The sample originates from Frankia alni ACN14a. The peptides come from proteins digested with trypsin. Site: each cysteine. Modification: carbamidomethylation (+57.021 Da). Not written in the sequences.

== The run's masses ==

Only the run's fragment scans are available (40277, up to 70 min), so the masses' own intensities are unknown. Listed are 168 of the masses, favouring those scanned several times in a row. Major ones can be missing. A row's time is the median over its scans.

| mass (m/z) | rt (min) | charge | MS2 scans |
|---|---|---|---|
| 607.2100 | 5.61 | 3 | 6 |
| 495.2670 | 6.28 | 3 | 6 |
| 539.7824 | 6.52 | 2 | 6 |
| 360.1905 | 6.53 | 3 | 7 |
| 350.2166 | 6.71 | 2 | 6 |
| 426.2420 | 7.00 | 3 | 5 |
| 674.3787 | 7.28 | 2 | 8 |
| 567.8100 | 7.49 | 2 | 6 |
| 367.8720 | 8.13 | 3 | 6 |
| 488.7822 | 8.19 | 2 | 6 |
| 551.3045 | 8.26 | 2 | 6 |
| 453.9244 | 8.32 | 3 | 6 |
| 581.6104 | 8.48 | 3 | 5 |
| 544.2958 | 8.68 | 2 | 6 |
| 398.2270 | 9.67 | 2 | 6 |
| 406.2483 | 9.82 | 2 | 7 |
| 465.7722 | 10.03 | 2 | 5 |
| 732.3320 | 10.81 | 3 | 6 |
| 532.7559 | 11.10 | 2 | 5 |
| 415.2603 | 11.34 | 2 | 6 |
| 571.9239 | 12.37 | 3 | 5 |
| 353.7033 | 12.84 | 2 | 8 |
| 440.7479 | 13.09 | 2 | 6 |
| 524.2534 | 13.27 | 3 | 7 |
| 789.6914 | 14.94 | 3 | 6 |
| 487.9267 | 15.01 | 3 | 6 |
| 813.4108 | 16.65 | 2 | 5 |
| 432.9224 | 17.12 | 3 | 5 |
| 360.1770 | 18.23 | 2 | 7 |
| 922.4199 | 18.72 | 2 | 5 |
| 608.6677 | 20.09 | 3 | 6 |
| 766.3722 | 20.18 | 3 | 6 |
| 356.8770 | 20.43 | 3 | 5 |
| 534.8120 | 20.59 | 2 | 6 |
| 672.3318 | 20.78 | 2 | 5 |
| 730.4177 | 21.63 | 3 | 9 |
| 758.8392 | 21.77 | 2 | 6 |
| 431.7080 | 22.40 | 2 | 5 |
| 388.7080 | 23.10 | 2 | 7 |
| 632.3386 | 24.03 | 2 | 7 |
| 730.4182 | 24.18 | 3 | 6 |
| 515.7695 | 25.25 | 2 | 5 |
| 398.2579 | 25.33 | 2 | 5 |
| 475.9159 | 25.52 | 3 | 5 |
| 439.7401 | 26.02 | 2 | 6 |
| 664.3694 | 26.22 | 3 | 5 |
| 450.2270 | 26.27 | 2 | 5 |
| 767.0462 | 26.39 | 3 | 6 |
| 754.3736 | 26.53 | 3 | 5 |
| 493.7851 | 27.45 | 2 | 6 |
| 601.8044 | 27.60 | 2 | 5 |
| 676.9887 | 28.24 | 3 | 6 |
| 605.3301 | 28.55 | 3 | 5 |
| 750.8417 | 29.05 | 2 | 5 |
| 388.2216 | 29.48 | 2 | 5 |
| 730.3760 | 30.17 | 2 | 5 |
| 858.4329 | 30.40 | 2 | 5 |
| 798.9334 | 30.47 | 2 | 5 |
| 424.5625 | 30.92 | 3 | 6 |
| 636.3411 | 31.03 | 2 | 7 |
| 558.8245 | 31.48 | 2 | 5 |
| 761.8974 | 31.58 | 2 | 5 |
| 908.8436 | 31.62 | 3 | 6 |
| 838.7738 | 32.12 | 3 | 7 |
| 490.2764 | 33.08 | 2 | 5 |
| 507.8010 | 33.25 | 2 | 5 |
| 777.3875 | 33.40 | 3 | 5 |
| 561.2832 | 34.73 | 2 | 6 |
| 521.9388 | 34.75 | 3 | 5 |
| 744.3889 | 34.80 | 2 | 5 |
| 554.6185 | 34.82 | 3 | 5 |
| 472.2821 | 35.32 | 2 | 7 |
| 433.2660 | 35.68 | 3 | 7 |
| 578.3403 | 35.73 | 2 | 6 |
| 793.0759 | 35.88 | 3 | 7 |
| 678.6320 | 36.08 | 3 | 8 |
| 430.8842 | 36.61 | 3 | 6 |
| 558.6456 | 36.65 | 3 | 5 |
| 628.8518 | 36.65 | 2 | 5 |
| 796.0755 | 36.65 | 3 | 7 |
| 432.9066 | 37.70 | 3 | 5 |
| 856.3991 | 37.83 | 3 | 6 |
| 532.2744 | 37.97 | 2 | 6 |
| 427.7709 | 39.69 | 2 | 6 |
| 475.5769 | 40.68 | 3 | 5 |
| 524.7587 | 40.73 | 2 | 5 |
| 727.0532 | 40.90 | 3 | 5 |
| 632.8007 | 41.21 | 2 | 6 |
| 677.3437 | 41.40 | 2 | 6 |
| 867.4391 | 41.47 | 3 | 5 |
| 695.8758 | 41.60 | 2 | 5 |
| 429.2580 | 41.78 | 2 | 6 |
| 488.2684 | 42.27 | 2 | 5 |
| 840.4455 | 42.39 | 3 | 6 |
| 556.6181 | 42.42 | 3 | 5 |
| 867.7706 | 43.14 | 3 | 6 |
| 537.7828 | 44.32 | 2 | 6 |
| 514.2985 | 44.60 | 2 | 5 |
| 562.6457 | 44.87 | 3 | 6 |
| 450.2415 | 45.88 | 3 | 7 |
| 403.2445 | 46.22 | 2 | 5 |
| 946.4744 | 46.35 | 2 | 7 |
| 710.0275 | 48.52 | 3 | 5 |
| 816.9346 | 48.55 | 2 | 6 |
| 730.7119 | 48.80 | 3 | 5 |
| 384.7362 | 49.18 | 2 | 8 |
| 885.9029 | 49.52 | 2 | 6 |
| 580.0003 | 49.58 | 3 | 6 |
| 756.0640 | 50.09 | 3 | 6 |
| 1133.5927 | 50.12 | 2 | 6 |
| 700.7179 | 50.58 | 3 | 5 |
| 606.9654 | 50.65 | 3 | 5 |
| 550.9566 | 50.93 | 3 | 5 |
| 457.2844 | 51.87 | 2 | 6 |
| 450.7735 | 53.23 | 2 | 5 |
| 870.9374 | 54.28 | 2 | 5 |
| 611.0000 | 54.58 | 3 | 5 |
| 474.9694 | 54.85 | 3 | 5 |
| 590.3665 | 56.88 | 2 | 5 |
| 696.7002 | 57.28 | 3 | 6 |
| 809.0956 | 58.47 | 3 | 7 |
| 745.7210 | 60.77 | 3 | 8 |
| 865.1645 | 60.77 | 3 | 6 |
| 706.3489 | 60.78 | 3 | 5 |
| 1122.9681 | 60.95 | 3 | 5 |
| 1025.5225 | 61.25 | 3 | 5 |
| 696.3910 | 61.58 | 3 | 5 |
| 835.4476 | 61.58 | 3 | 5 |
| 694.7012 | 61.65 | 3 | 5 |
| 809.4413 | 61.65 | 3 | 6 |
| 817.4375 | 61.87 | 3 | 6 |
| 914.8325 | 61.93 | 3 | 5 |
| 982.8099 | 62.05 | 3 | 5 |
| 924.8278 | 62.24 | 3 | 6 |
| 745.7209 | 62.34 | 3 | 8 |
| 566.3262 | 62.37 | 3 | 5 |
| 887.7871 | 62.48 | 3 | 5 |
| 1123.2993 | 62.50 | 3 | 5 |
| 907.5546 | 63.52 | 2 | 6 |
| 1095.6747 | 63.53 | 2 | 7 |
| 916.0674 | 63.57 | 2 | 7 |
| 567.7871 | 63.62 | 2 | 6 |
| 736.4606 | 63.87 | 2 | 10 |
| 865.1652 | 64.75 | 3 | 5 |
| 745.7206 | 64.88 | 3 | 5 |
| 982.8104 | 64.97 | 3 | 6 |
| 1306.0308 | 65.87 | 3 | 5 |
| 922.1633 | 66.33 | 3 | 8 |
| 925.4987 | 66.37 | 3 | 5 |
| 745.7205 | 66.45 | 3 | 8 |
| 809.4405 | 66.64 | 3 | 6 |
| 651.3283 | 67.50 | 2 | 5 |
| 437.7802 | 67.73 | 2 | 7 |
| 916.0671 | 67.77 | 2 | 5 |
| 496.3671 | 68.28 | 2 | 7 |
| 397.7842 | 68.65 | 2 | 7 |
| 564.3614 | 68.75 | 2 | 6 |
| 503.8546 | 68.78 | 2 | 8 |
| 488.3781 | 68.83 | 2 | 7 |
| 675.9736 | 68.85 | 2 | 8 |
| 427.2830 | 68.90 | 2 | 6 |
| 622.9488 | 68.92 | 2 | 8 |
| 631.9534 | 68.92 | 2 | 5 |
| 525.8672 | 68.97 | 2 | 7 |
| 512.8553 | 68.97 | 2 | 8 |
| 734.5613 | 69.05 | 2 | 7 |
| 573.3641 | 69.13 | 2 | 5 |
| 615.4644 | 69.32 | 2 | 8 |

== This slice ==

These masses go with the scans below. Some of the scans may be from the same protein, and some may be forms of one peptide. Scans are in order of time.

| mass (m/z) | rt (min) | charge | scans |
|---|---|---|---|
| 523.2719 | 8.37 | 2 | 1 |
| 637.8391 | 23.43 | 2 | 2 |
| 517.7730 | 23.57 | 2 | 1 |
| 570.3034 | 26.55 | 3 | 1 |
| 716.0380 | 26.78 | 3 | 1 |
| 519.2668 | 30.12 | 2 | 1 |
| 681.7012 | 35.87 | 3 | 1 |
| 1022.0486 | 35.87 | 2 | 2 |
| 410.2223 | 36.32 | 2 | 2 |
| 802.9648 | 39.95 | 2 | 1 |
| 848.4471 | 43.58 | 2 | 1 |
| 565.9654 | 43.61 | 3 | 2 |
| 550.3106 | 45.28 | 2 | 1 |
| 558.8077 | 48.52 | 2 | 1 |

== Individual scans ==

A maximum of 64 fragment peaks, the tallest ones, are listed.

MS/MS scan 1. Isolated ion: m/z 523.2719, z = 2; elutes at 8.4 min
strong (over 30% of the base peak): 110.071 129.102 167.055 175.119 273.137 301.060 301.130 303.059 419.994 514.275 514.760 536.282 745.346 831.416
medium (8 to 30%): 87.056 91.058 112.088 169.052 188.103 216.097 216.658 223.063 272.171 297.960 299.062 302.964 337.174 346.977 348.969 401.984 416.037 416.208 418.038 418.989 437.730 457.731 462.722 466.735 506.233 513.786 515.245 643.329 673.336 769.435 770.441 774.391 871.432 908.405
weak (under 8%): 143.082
Likeliest peptide: no reliable match

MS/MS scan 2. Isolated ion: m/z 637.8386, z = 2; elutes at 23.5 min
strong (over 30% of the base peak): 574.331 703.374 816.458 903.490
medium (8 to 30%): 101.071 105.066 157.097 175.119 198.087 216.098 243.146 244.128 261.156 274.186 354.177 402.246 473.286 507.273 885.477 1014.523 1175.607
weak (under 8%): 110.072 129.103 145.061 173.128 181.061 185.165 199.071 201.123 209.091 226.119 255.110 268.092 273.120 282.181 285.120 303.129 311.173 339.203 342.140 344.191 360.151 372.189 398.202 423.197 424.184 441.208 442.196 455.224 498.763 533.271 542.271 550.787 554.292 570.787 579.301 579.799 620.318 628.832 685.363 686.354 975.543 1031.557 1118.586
Likeliest peptide: VGSQSIETAQVR
ID confidence: 99%
Next best: none close
Protein: Uncharacterized protein (FRAAL6236, Q0RCG5)
What each peak is: imm. Q = 101.07, a2 = 129.10, int GS = 145.06, b2 = 157.10, int SI-CO = 173.13, y1 = 175.12, int SQ-H2O = 198.09, int SI = 201.12, int SQ = 216.10, b3-H2O = 226.12, b3 = 244.13, int GSQ-H2O = 255.11, int GSQ = 273.12, y2 = 274.19, int SQS-H2O = 285.12, int SQS = 303.13, a4 = 344.19, b4-H2O = 354.18, int GSQS = 360.15, b4 = 372.19, y3 = 402.25, b5-H2O = 441.21, b5-NH3 = 442.20, y4 = 473.29, y9-H2O 2+ = 507.27, y10-H2O 2+ = 550.79, b6-H2O = 554.29, y5 = 574.33, y11-H2O 2+ = 579.30, y11-H2O 2+ M+1 = 579.80, prec-H2O 2+ = 628.83, y6-H2O = 685.36, y6-NH3 = 686.35, y6 = 703.37, y7 = 816.46, y8-H2O = 885.48, y8 = 903.49, y9-NH3 = 1014.52, y9 = 1031.56, y10 = 1118.59, y11 = 1175.61

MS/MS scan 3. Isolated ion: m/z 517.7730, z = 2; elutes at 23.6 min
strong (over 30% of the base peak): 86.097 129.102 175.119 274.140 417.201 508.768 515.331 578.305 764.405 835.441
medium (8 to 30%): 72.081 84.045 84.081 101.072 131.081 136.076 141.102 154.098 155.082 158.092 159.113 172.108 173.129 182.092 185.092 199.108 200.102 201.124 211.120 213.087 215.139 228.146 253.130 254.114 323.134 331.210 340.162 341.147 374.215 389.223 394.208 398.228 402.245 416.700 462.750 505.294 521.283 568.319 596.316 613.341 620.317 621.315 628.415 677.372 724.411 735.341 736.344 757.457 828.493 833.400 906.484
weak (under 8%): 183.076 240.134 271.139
Likeliest peptide: QAASVGFAQR
ID confidence: 99%
Next best: none close
Protein: Uncharacterized protein (FRAAL6236, Q0RCG5)
What each peak is: imm. V = 72.08, imm. Q-NH3 = 84.05, a1 = 101.07, y1-NH3 = 158.09, a2 = 172.11, y1 = 175.12, b2-H2O = 182.09, b2-NH3 = 183.08, b2 = 200.10, b3-H2O = 253.13, b3-NH3 = 254.11, b3 = 271.14, b4-H2O = 340.16, b4-NH3 = 341.15, y3 = 374.22, prec-H2O 2+ = 508.77, y4 = 521.28, y5 = 578.31, y6 = 677.37, y7 = 764.41, y8 = 835.44, y9 = 906.48
Probably co-isolated: ARPAAEKAEIIAGVR/3 at m/z 517.97, with b2 = 228.15, y3 = 331.21, y4 = 402.25, y5 = 515.33, b6 = 596.32, y6 = 628.42, b7 = 724.41, y7 = 757.46, y8 = 828.49

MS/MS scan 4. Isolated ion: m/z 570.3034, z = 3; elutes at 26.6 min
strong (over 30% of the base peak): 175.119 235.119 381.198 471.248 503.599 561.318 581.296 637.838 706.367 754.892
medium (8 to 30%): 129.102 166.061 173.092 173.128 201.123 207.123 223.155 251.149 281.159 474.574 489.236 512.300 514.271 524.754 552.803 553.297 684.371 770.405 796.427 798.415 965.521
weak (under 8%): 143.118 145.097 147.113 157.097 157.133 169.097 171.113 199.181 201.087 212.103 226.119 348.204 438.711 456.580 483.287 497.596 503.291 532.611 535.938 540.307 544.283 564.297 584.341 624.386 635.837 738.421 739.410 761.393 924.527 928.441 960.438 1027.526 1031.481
Likeliest peptide: ISPHLLATDAETRER
ID confidence: 99%
Next best: none close
Protein: Uncharacterized protein (FRAAL6236, Q0RCG5)
What each peak is: int AT-CO = 145.10, int AT = 173.09, a2 = 173.13, y1 = 175.12, int AE = 201.09, b2 = 201.12, int PH-CO = 207.12, int HL-CO = 223.16, int PH = 235.12, int HL = 251.15, y4 2+ = 281.16, int PHL = 348.20, y6 2+ = 381.20, y7 2+ = 438.71, y12 3+ = 471.25, y8 2+ = 489.24, y13 3+ = 503.60, y9 2+ = 524.75, y14 3+ = 532.61, y4-NH3 = 544.28, prec-H2O 3+ = 564.30, y10 2+ = 581.30, y11 2+ = 637.84, y12 2+ = 706.37, y13 2+ = 754.89, y6 = 761.39, y14 2+ = 798.42, y8-NH3 = 960.44, y9-NH3 = 1031.48

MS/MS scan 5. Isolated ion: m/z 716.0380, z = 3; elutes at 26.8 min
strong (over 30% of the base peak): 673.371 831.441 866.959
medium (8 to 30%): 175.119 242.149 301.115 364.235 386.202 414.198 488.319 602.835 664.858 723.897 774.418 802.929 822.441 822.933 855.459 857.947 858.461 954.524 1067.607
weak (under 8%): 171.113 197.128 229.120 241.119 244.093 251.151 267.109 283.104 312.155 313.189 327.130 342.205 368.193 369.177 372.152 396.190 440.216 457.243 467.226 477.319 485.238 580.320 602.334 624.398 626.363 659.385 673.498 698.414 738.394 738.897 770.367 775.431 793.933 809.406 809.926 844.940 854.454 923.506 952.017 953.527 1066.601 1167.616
Likeliest peptide: not identified
Seems to contain ions of: LLHLVDDKIHAR/2 at m/z 715.42, with y1 = 175.12, b3 = 364.24, b4 = 477.32, y5 = 624.40, y7 = 854.45, y9 = 1066.60

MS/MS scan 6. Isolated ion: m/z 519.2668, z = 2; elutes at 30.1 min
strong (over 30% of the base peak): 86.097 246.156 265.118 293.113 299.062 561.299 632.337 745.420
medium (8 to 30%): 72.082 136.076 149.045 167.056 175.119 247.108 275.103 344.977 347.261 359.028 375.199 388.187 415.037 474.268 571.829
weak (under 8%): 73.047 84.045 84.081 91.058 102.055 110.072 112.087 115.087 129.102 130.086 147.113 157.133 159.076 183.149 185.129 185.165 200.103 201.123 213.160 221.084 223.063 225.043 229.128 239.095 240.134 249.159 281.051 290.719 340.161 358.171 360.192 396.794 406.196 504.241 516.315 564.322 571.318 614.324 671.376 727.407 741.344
Likeliest peptide: EYLASVEAR
ID confidence: 99%
Next best: none close
Protein: Levansucrase (Beta-D-fructofuranosyl transferase) (Sucrose 6-fructosyl transferase) (FRAAL2465, Q0RMY2)
What each peak is: imm. V = 72.08, imm. E-H2O = 84.05, imm. L/I = 86.10, a1 = 102.06, imm. R-NH3 = 112.09, imm. Y = 136.08, int LA-CO = 157.13, int AS = 159.08, y1 = 175.12, int LA = 185.13, y2-NH3 = 229.13, y2 = 246.16, a2 = 265.12, b2-H2O = 275.10, b2 = 293.11, y3-NH3 = 358.17, y3 = 375.20, b3-H2O = 388.19, b3 = 406.20, y4 = 474.27, y5 = 561.30, y6-H2O = 614.32, y6 = 632.34, y7-H2O = 727.41, y7 = 745.42

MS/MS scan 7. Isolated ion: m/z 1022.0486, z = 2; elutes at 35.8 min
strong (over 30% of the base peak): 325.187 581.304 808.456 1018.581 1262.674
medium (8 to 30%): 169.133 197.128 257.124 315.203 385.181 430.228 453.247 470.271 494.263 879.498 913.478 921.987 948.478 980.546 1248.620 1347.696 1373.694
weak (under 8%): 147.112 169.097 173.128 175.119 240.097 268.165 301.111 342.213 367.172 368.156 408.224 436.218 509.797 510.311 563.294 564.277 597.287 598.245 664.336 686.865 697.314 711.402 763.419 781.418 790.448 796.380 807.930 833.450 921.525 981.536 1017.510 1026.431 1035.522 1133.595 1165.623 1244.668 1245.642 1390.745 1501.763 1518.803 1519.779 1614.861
Likeliest peptide: TVPVQQQPGQTAPPALDPAK
ID confidence: 99%
Next best: none close
Protein: Uncharacterized protein (FRAAL6236, Q0RCG5)
What each peak is: y1 = 147.11, int AP = 169.10, int VP-CO = 169.13, a2 = 173.13, int VP = 197.13, int QQ = 257.12, y3 = 315.20, int PVQ = 325.19, int QQQ = 385.18, y4 = 430.23, int PVQQ = 453.25, int PPALD = 494.26, int PVQQQ = 581.30, y14-H2O 2+ = 686.87, y7 = 711.40, b7-H2O = 763.42, b7 = 781.42, y8-H2O = 790.45, y8 = 808.46, y9 = 879.50, y18-NH3 2+ = 913.48, y18 2+ = 921.99, y10 = 980.55, y12 = 1165.62, y13-H2O = 1244.67, y13-NH3 = 1245.64, y13 = 1262.67, y14-NH3 = 1373.69, y14 = 1390.75, y15-NH3 = 1501.76, y15 = 1518.80

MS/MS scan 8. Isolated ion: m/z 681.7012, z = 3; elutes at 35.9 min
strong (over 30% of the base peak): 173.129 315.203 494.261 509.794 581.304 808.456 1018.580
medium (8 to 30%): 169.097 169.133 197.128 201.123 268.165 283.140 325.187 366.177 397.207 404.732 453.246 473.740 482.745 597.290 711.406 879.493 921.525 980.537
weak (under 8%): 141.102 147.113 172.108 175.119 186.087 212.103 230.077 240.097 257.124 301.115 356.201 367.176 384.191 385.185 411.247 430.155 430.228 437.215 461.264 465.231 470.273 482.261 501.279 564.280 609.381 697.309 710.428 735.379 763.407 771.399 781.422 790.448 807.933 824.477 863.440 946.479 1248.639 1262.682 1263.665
The same neutral mass as scan 7, at another charge and at about the same time. Shared peaks include scan 7's y1, y3, y4, y7, y8, y9, y10 and y13.
Likeliest peptide: TVPVQQQPGQTAPPALDPAK
ID confidence: 90%
Next best: none close
Protein: Uncharacterized protein (FRAAL6236, Q0RCG5)
What each peak is: y1 = 147.11, a2 = 173.13, b2 = 201.12, int QPG = 283.14, y3 = 315.20, int PVQ = 325.19, y7 2+ = 356.20, int QQQ = 385.19, int PALD = 397.21, y8 2+ = 404.73, y4 = 430.23, int PVQQ = 453.25, y10-NH3 2+ = 482.26, int PPALD = 494.26, int PVQQQ = 581.30, y7 = 711.41, b7-H2O = 763.41, b7 = 781.42, y8-H2O = 790.45, y8 = 808.46, y9 = 879.49, y10 = 980.54, y13 = 1262.68
Probably co-isolated: AGGDEPAVVDDPPNTVVHVR/3 at m/z 682.01, with y1 = 175.12, b3 = 186.09, b4 = 301.12, y3 = 411.25, b5 = 430.16, y5 = 609.38, y6 = 710.43, y7 = 824.48, y8 = 921.53, y9 = 1018.58, y11 = 1248.64

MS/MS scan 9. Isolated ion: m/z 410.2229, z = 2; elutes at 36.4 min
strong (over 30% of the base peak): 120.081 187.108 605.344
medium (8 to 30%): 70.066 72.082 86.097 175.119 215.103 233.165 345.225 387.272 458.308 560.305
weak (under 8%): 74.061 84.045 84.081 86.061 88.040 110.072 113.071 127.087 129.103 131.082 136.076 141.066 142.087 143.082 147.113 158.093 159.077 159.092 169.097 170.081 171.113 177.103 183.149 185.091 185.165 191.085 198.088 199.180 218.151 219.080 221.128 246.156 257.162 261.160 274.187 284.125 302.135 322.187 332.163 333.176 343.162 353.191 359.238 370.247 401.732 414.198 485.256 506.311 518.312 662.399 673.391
Likeliest peptide: DVSMIVR
ID confidence: 99%
Next best: none close
Protein: Uncharacterized protein (FRAAL6236, Q0RCG5)
What each peak is: imm. V = 72.08, imm. L/I = 86.10, a1 = 88.04, y1-NH3 = 158.09, y1 = 175.12, a2 = 187.11, int SM-CO = 191.09, b2 = 215.10, int SM = 219.08, y2-NH3 = 257.16, y2 = 274.19, b3-H2O = 284.13, b3 = 302.14, int SMI = 332.16, y3-NH3 = 370.25, y3 = 387.27, y4 = 518.31, y5 = 605.34

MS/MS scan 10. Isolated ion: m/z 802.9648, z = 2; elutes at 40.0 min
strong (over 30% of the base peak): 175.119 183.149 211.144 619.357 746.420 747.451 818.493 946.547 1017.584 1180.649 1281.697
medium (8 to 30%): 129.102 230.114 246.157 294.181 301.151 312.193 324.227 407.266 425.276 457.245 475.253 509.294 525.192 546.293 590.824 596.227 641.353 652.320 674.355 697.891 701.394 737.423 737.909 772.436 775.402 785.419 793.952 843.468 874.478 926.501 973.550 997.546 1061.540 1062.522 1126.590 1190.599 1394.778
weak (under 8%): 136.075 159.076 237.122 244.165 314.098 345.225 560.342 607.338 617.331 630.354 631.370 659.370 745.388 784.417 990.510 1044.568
Likeliest peptide: IPLTYAQAKPYLAR
ID confidence: 99%
Next best: none close
Protein: Uncharacterized protein (FRAAL6236, Q0RCG5)
What each peak is: imm. Y = 136.08, y1 = 175.12, a2 = 183.15, b2 = 211.14, y2 = 246.16, int PLT-H2O = 294.18, int PLT = 312.19, b3 = 324.23, b4-H2O = 407.27, b4 = 425.28, int PLTY = 475.25, y9 2+ = 509.29, int PLTYA = 546.29, y10 2+ = 590.82, y5 = 619.36, y11 2+ = 641.35, b6 = 659.37, int PLTYAQ = 674.36, y12 2+ = 697.89, y13-NH3 2+ = 737.91, y13 2+ = 746.42, y6 = 747.45, prec-H2O 2+ = 793.95, y7 = 818.49, y8 = 946.55, y9 = 1017.58, y10 = 1180.65, y11 = 1281.70, y12 = 1394.78

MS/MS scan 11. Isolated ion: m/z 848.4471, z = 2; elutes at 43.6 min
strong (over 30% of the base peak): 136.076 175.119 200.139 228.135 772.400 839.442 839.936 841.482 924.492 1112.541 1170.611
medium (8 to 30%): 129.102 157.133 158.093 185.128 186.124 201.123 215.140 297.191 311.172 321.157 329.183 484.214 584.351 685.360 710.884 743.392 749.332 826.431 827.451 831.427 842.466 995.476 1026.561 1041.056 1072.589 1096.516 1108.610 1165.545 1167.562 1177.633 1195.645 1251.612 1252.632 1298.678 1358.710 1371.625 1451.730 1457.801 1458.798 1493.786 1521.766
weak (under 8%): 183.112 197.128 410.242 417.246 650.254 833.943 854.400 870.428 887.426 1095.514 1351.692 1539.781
Likeliest peptide: NITVRPQDLASYYR
ID confidence: 99%
Next best: none close
Protein: Uncharacterized protein (FRAAL6236, Q0RCG5)
What each peak is: imm. Y = 136.08, y1-NH3 = 158.09, y1 = 175.12, int TV-H2O = 183.11, int IT-H2O = 197.13, a2 = 200.14, int TV = 201.12, int IT = 215.14, b2 = 228.14, b3-H2O = 311.17, y2-NH3 = 321.16, b3 = 329.18, b4-H2O = 410.24, b5 = 584.35, y6 = 772.40, prec-H2O 2+ = 839.44, prec-NH3 2+ = 839.94, y7 = 887.43, b8 = 924.49, y9-NH3 = 1095.51, b10 = 1108.61, y9 = 1112.54, b11-H2O = 1177.63, b11 = 1195.65, y10-NH3 = 1251.61, b12 = 1358.71, y12-NH3 = 1451.73, a13 = 1493.79, b13 = 1521.77
Probably co-isolated: AIITQGSGGAPVEVIER/2 at m/z 848.97, with b2 = 185.13, y3 = 417.25, y7 = 841.48, y10 = 1026.56, y12 = 1170.61, y13 = 1298.68

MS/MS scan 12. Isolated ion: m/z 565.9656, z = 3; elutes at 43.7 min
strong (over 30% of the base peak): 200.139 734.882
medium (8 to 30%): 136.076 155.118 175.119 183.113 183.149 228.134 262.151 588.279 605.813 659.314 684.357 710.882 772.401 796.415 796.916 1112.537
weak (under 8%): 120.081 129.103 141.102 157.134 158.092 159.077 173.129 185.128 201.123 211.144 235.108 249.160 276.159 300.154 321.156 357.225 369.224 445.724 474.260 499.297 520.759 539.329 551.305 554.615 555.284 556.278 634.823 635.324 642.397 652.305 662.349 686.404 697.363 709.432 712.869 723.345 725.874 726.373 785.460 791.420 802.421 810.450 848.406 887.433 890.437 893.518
Same neutral mass as scan 11, in a different charge state and at about the same time. The peaks in common include that scan's b2, y1, y6, y7 and y9.
Likeliest peptide: NITVRPQDLASYYR
ID confidence: 99%
Next best: none close
Protein: Uncharacterized protein (FRAAL6236, Q0RCG5)
What each peak is: imm. Y = 136.08, int LA-CO = 157.13, y1-NH3 = 158.09, int AS = 159.08, int TV-CO = 173.13, y1 = 175.12, int TV-H2O = 183.11, int LA = 185.13, a2 = 200.14, int TV = 201.12, b2 = 228.13, int DLA = 300.15, y2-NH3 = 321.16, int TVR = 357.23, y4 = 588.28, y10 2+ = 634.82, y10 2+ M+1 = 635.32, y5 = 659.31, y11 2+ = 684.36, y12-H2O 2+ = 725.87, y12-NH3 2+ = 726.37, y12 2+ = 734.88, y6 = 772.40, y13 2+ = 791.42, y7 = 887.43, y9 = 1112.54

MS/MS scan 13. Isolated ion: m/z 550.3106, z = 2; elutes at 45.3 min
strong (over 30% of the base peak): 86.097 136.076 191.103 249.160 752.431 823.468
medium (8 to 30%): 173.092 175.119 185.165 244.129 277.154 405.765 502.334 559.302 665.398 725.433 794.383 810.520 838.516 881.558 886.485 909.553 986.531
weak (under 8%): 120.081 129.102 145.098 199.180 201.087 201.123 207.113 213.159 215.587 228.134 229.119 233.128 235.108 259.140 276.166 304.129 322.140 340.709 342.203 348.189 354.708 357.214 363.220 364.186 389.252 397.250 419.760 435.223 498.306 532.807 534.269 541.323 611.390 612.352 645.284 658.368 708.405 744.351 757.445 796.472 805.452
Likeliest peptide: LYASYLITR
ID confidence: 99%
Next best: none close
Protein: Levansucrase (Beta-D-fructofuranosyl transferase) (Sucrose 6-fructosyl transferase) (FRAAL2465, Q0RMY2)
What each peak is: imm. L/I = 86.10, imm. Y = 136.08, y1 = 175.12, int YA-CO = 207.11, int YA = 235.11, a2 = 249.16, y2 = 276.17, b2 = 277.15, int YAS-H2O = 304.13, int YAS = 322.14, b3 = 348.19, int SYL = 364.19, y3 = 389.25, b4 = 435.22, y4 = 502.33, y5 = 665.40, y6 = 752.43, y7-H2O = 805.45, y7 = 823.47, y8 = 986.53
Probably co-isolated: VIEVVPGMVR/2 at m/z 549.82, with b2 = 213.16, b3 = 342.20, y5 = 559.30, y6 = 658.37, y8 = 886.49

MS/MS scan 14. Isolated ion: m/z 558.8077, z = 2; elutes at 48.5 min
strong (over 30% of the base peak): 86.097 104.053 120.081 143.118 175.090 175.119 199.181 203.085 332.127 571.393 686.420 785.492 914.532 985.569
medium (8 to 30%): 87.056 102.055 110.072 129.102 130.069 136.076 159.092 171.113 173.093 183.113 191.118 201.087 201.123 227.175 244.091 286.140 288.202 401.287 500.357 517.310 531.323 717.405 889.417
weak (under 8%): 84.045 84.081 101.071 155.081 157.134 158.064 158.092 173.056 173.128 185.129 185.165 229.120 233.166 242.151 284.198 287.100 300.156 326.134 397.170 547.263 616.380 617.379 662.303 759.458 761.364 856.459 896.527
Likeliest peptide: MAEVDAVLLR
ID confidence: 99%
Next best: none close
Protein: DivIVA domain-containing protein (FRAAL6097, Q0RCV3)
What each peak is: imm. E-H2O = 84.05, imm. L/I = 86.10, imm. E = 102.06, imm. M = 104.05, int AV-CO = 143.12, y1-NH3 = 158.09, int AV = 171.11, int AE-CO = 173.09, a2 = 175.09, y1 = 175.12, int LL-CO = 199.18, int AE = 201.09, int EV-CO = 201.12, b2 = 203.09, int LL = 227.18, int EV = 229.12, int AVL = 284.20, int VDA = 286.14, y2 = 288.20, int AEV = 300.16, b3 = 332.13, y3 = 401.29, y4 = 500.36, y5 = 571.39, y6 = 686.42, y7 = 785.49, y8-H2O = 896.53, y8 = 914.53, y9 = 985.57

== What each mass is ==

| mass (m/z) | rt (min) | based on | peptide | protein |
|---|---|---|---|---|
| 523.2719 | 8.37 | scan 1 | unknown | - |
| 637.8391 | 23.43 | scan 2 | VGSQSIETAQVR | Uncharacterized protein (Q0RCG5) |
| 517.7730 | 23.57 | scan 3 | QAASVGFAQR | Uncharacterized protein (Q0RCG5) |
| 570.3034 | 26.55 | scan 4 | ISPHLLATDAETRER | Uncharacterized protein (Q0RCG5) |
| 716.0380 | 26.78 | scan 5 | unknown | - |
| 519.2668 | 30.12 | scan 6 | EYLASVEAR | Levansucrase (Beta-D-fructofuranosyl transferase) (Sucrose 6-fructosyl transferase) (Q0RMY2) |
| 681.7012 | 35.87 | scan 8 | TVPVQQQPGQTAPPALDPAK | Uncharacterized protein (Q0RCG5) |
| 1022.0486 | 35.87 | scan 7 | TVPVQQQPGQTAPPALDPAK | Uncharacterized protein (Q0RCG5) |
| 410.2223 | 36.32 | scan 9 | DVSMIVR | Uncharacterized protein (Q0RCG5) |
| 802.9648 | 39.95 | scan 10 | IPLTYAQAKPYLAR | Uncharacterized protein (Q0RCG5) |
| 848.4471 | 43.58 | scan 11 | NITVRPQDLASYYR | Uncharacterized protein (Q0RCG5) |
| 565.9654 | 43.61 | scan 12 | NITVRPQDLASYYR | Uncharacterized protein (Q0RCG5) |
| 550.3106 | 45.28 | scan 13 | LYASYLITR | Levansucrase (Beta-D-fructofuranosyl transferase) (Sucrose 6-fructosyl transferase) (Q0RMY2) |
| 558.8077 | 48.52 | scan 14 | MAEVDAVLLR | DivIVA domain-containing protein (Q0RCV3) |

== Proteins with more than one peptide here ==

- Scans 2, 3, 4, 7, 8, 9, 10, 11 and 12: 7 peptides of Uncharacterized protein (FRAAL6236, Q0RCG5). These scans cover residues 20-31, 43-62, 85-98, 114-130, 142-156 and 167-180 of its 247 residues.
- Scans 6 and 13: 2 peptides of Levansucrase (Beta-D-fructofuranosyl transferase) (Sucrose 6-fructosyl transferase) (FRAAL2465, Q0RMY2). These scans cover residues 9-17 and 150-158 of its 171 residues.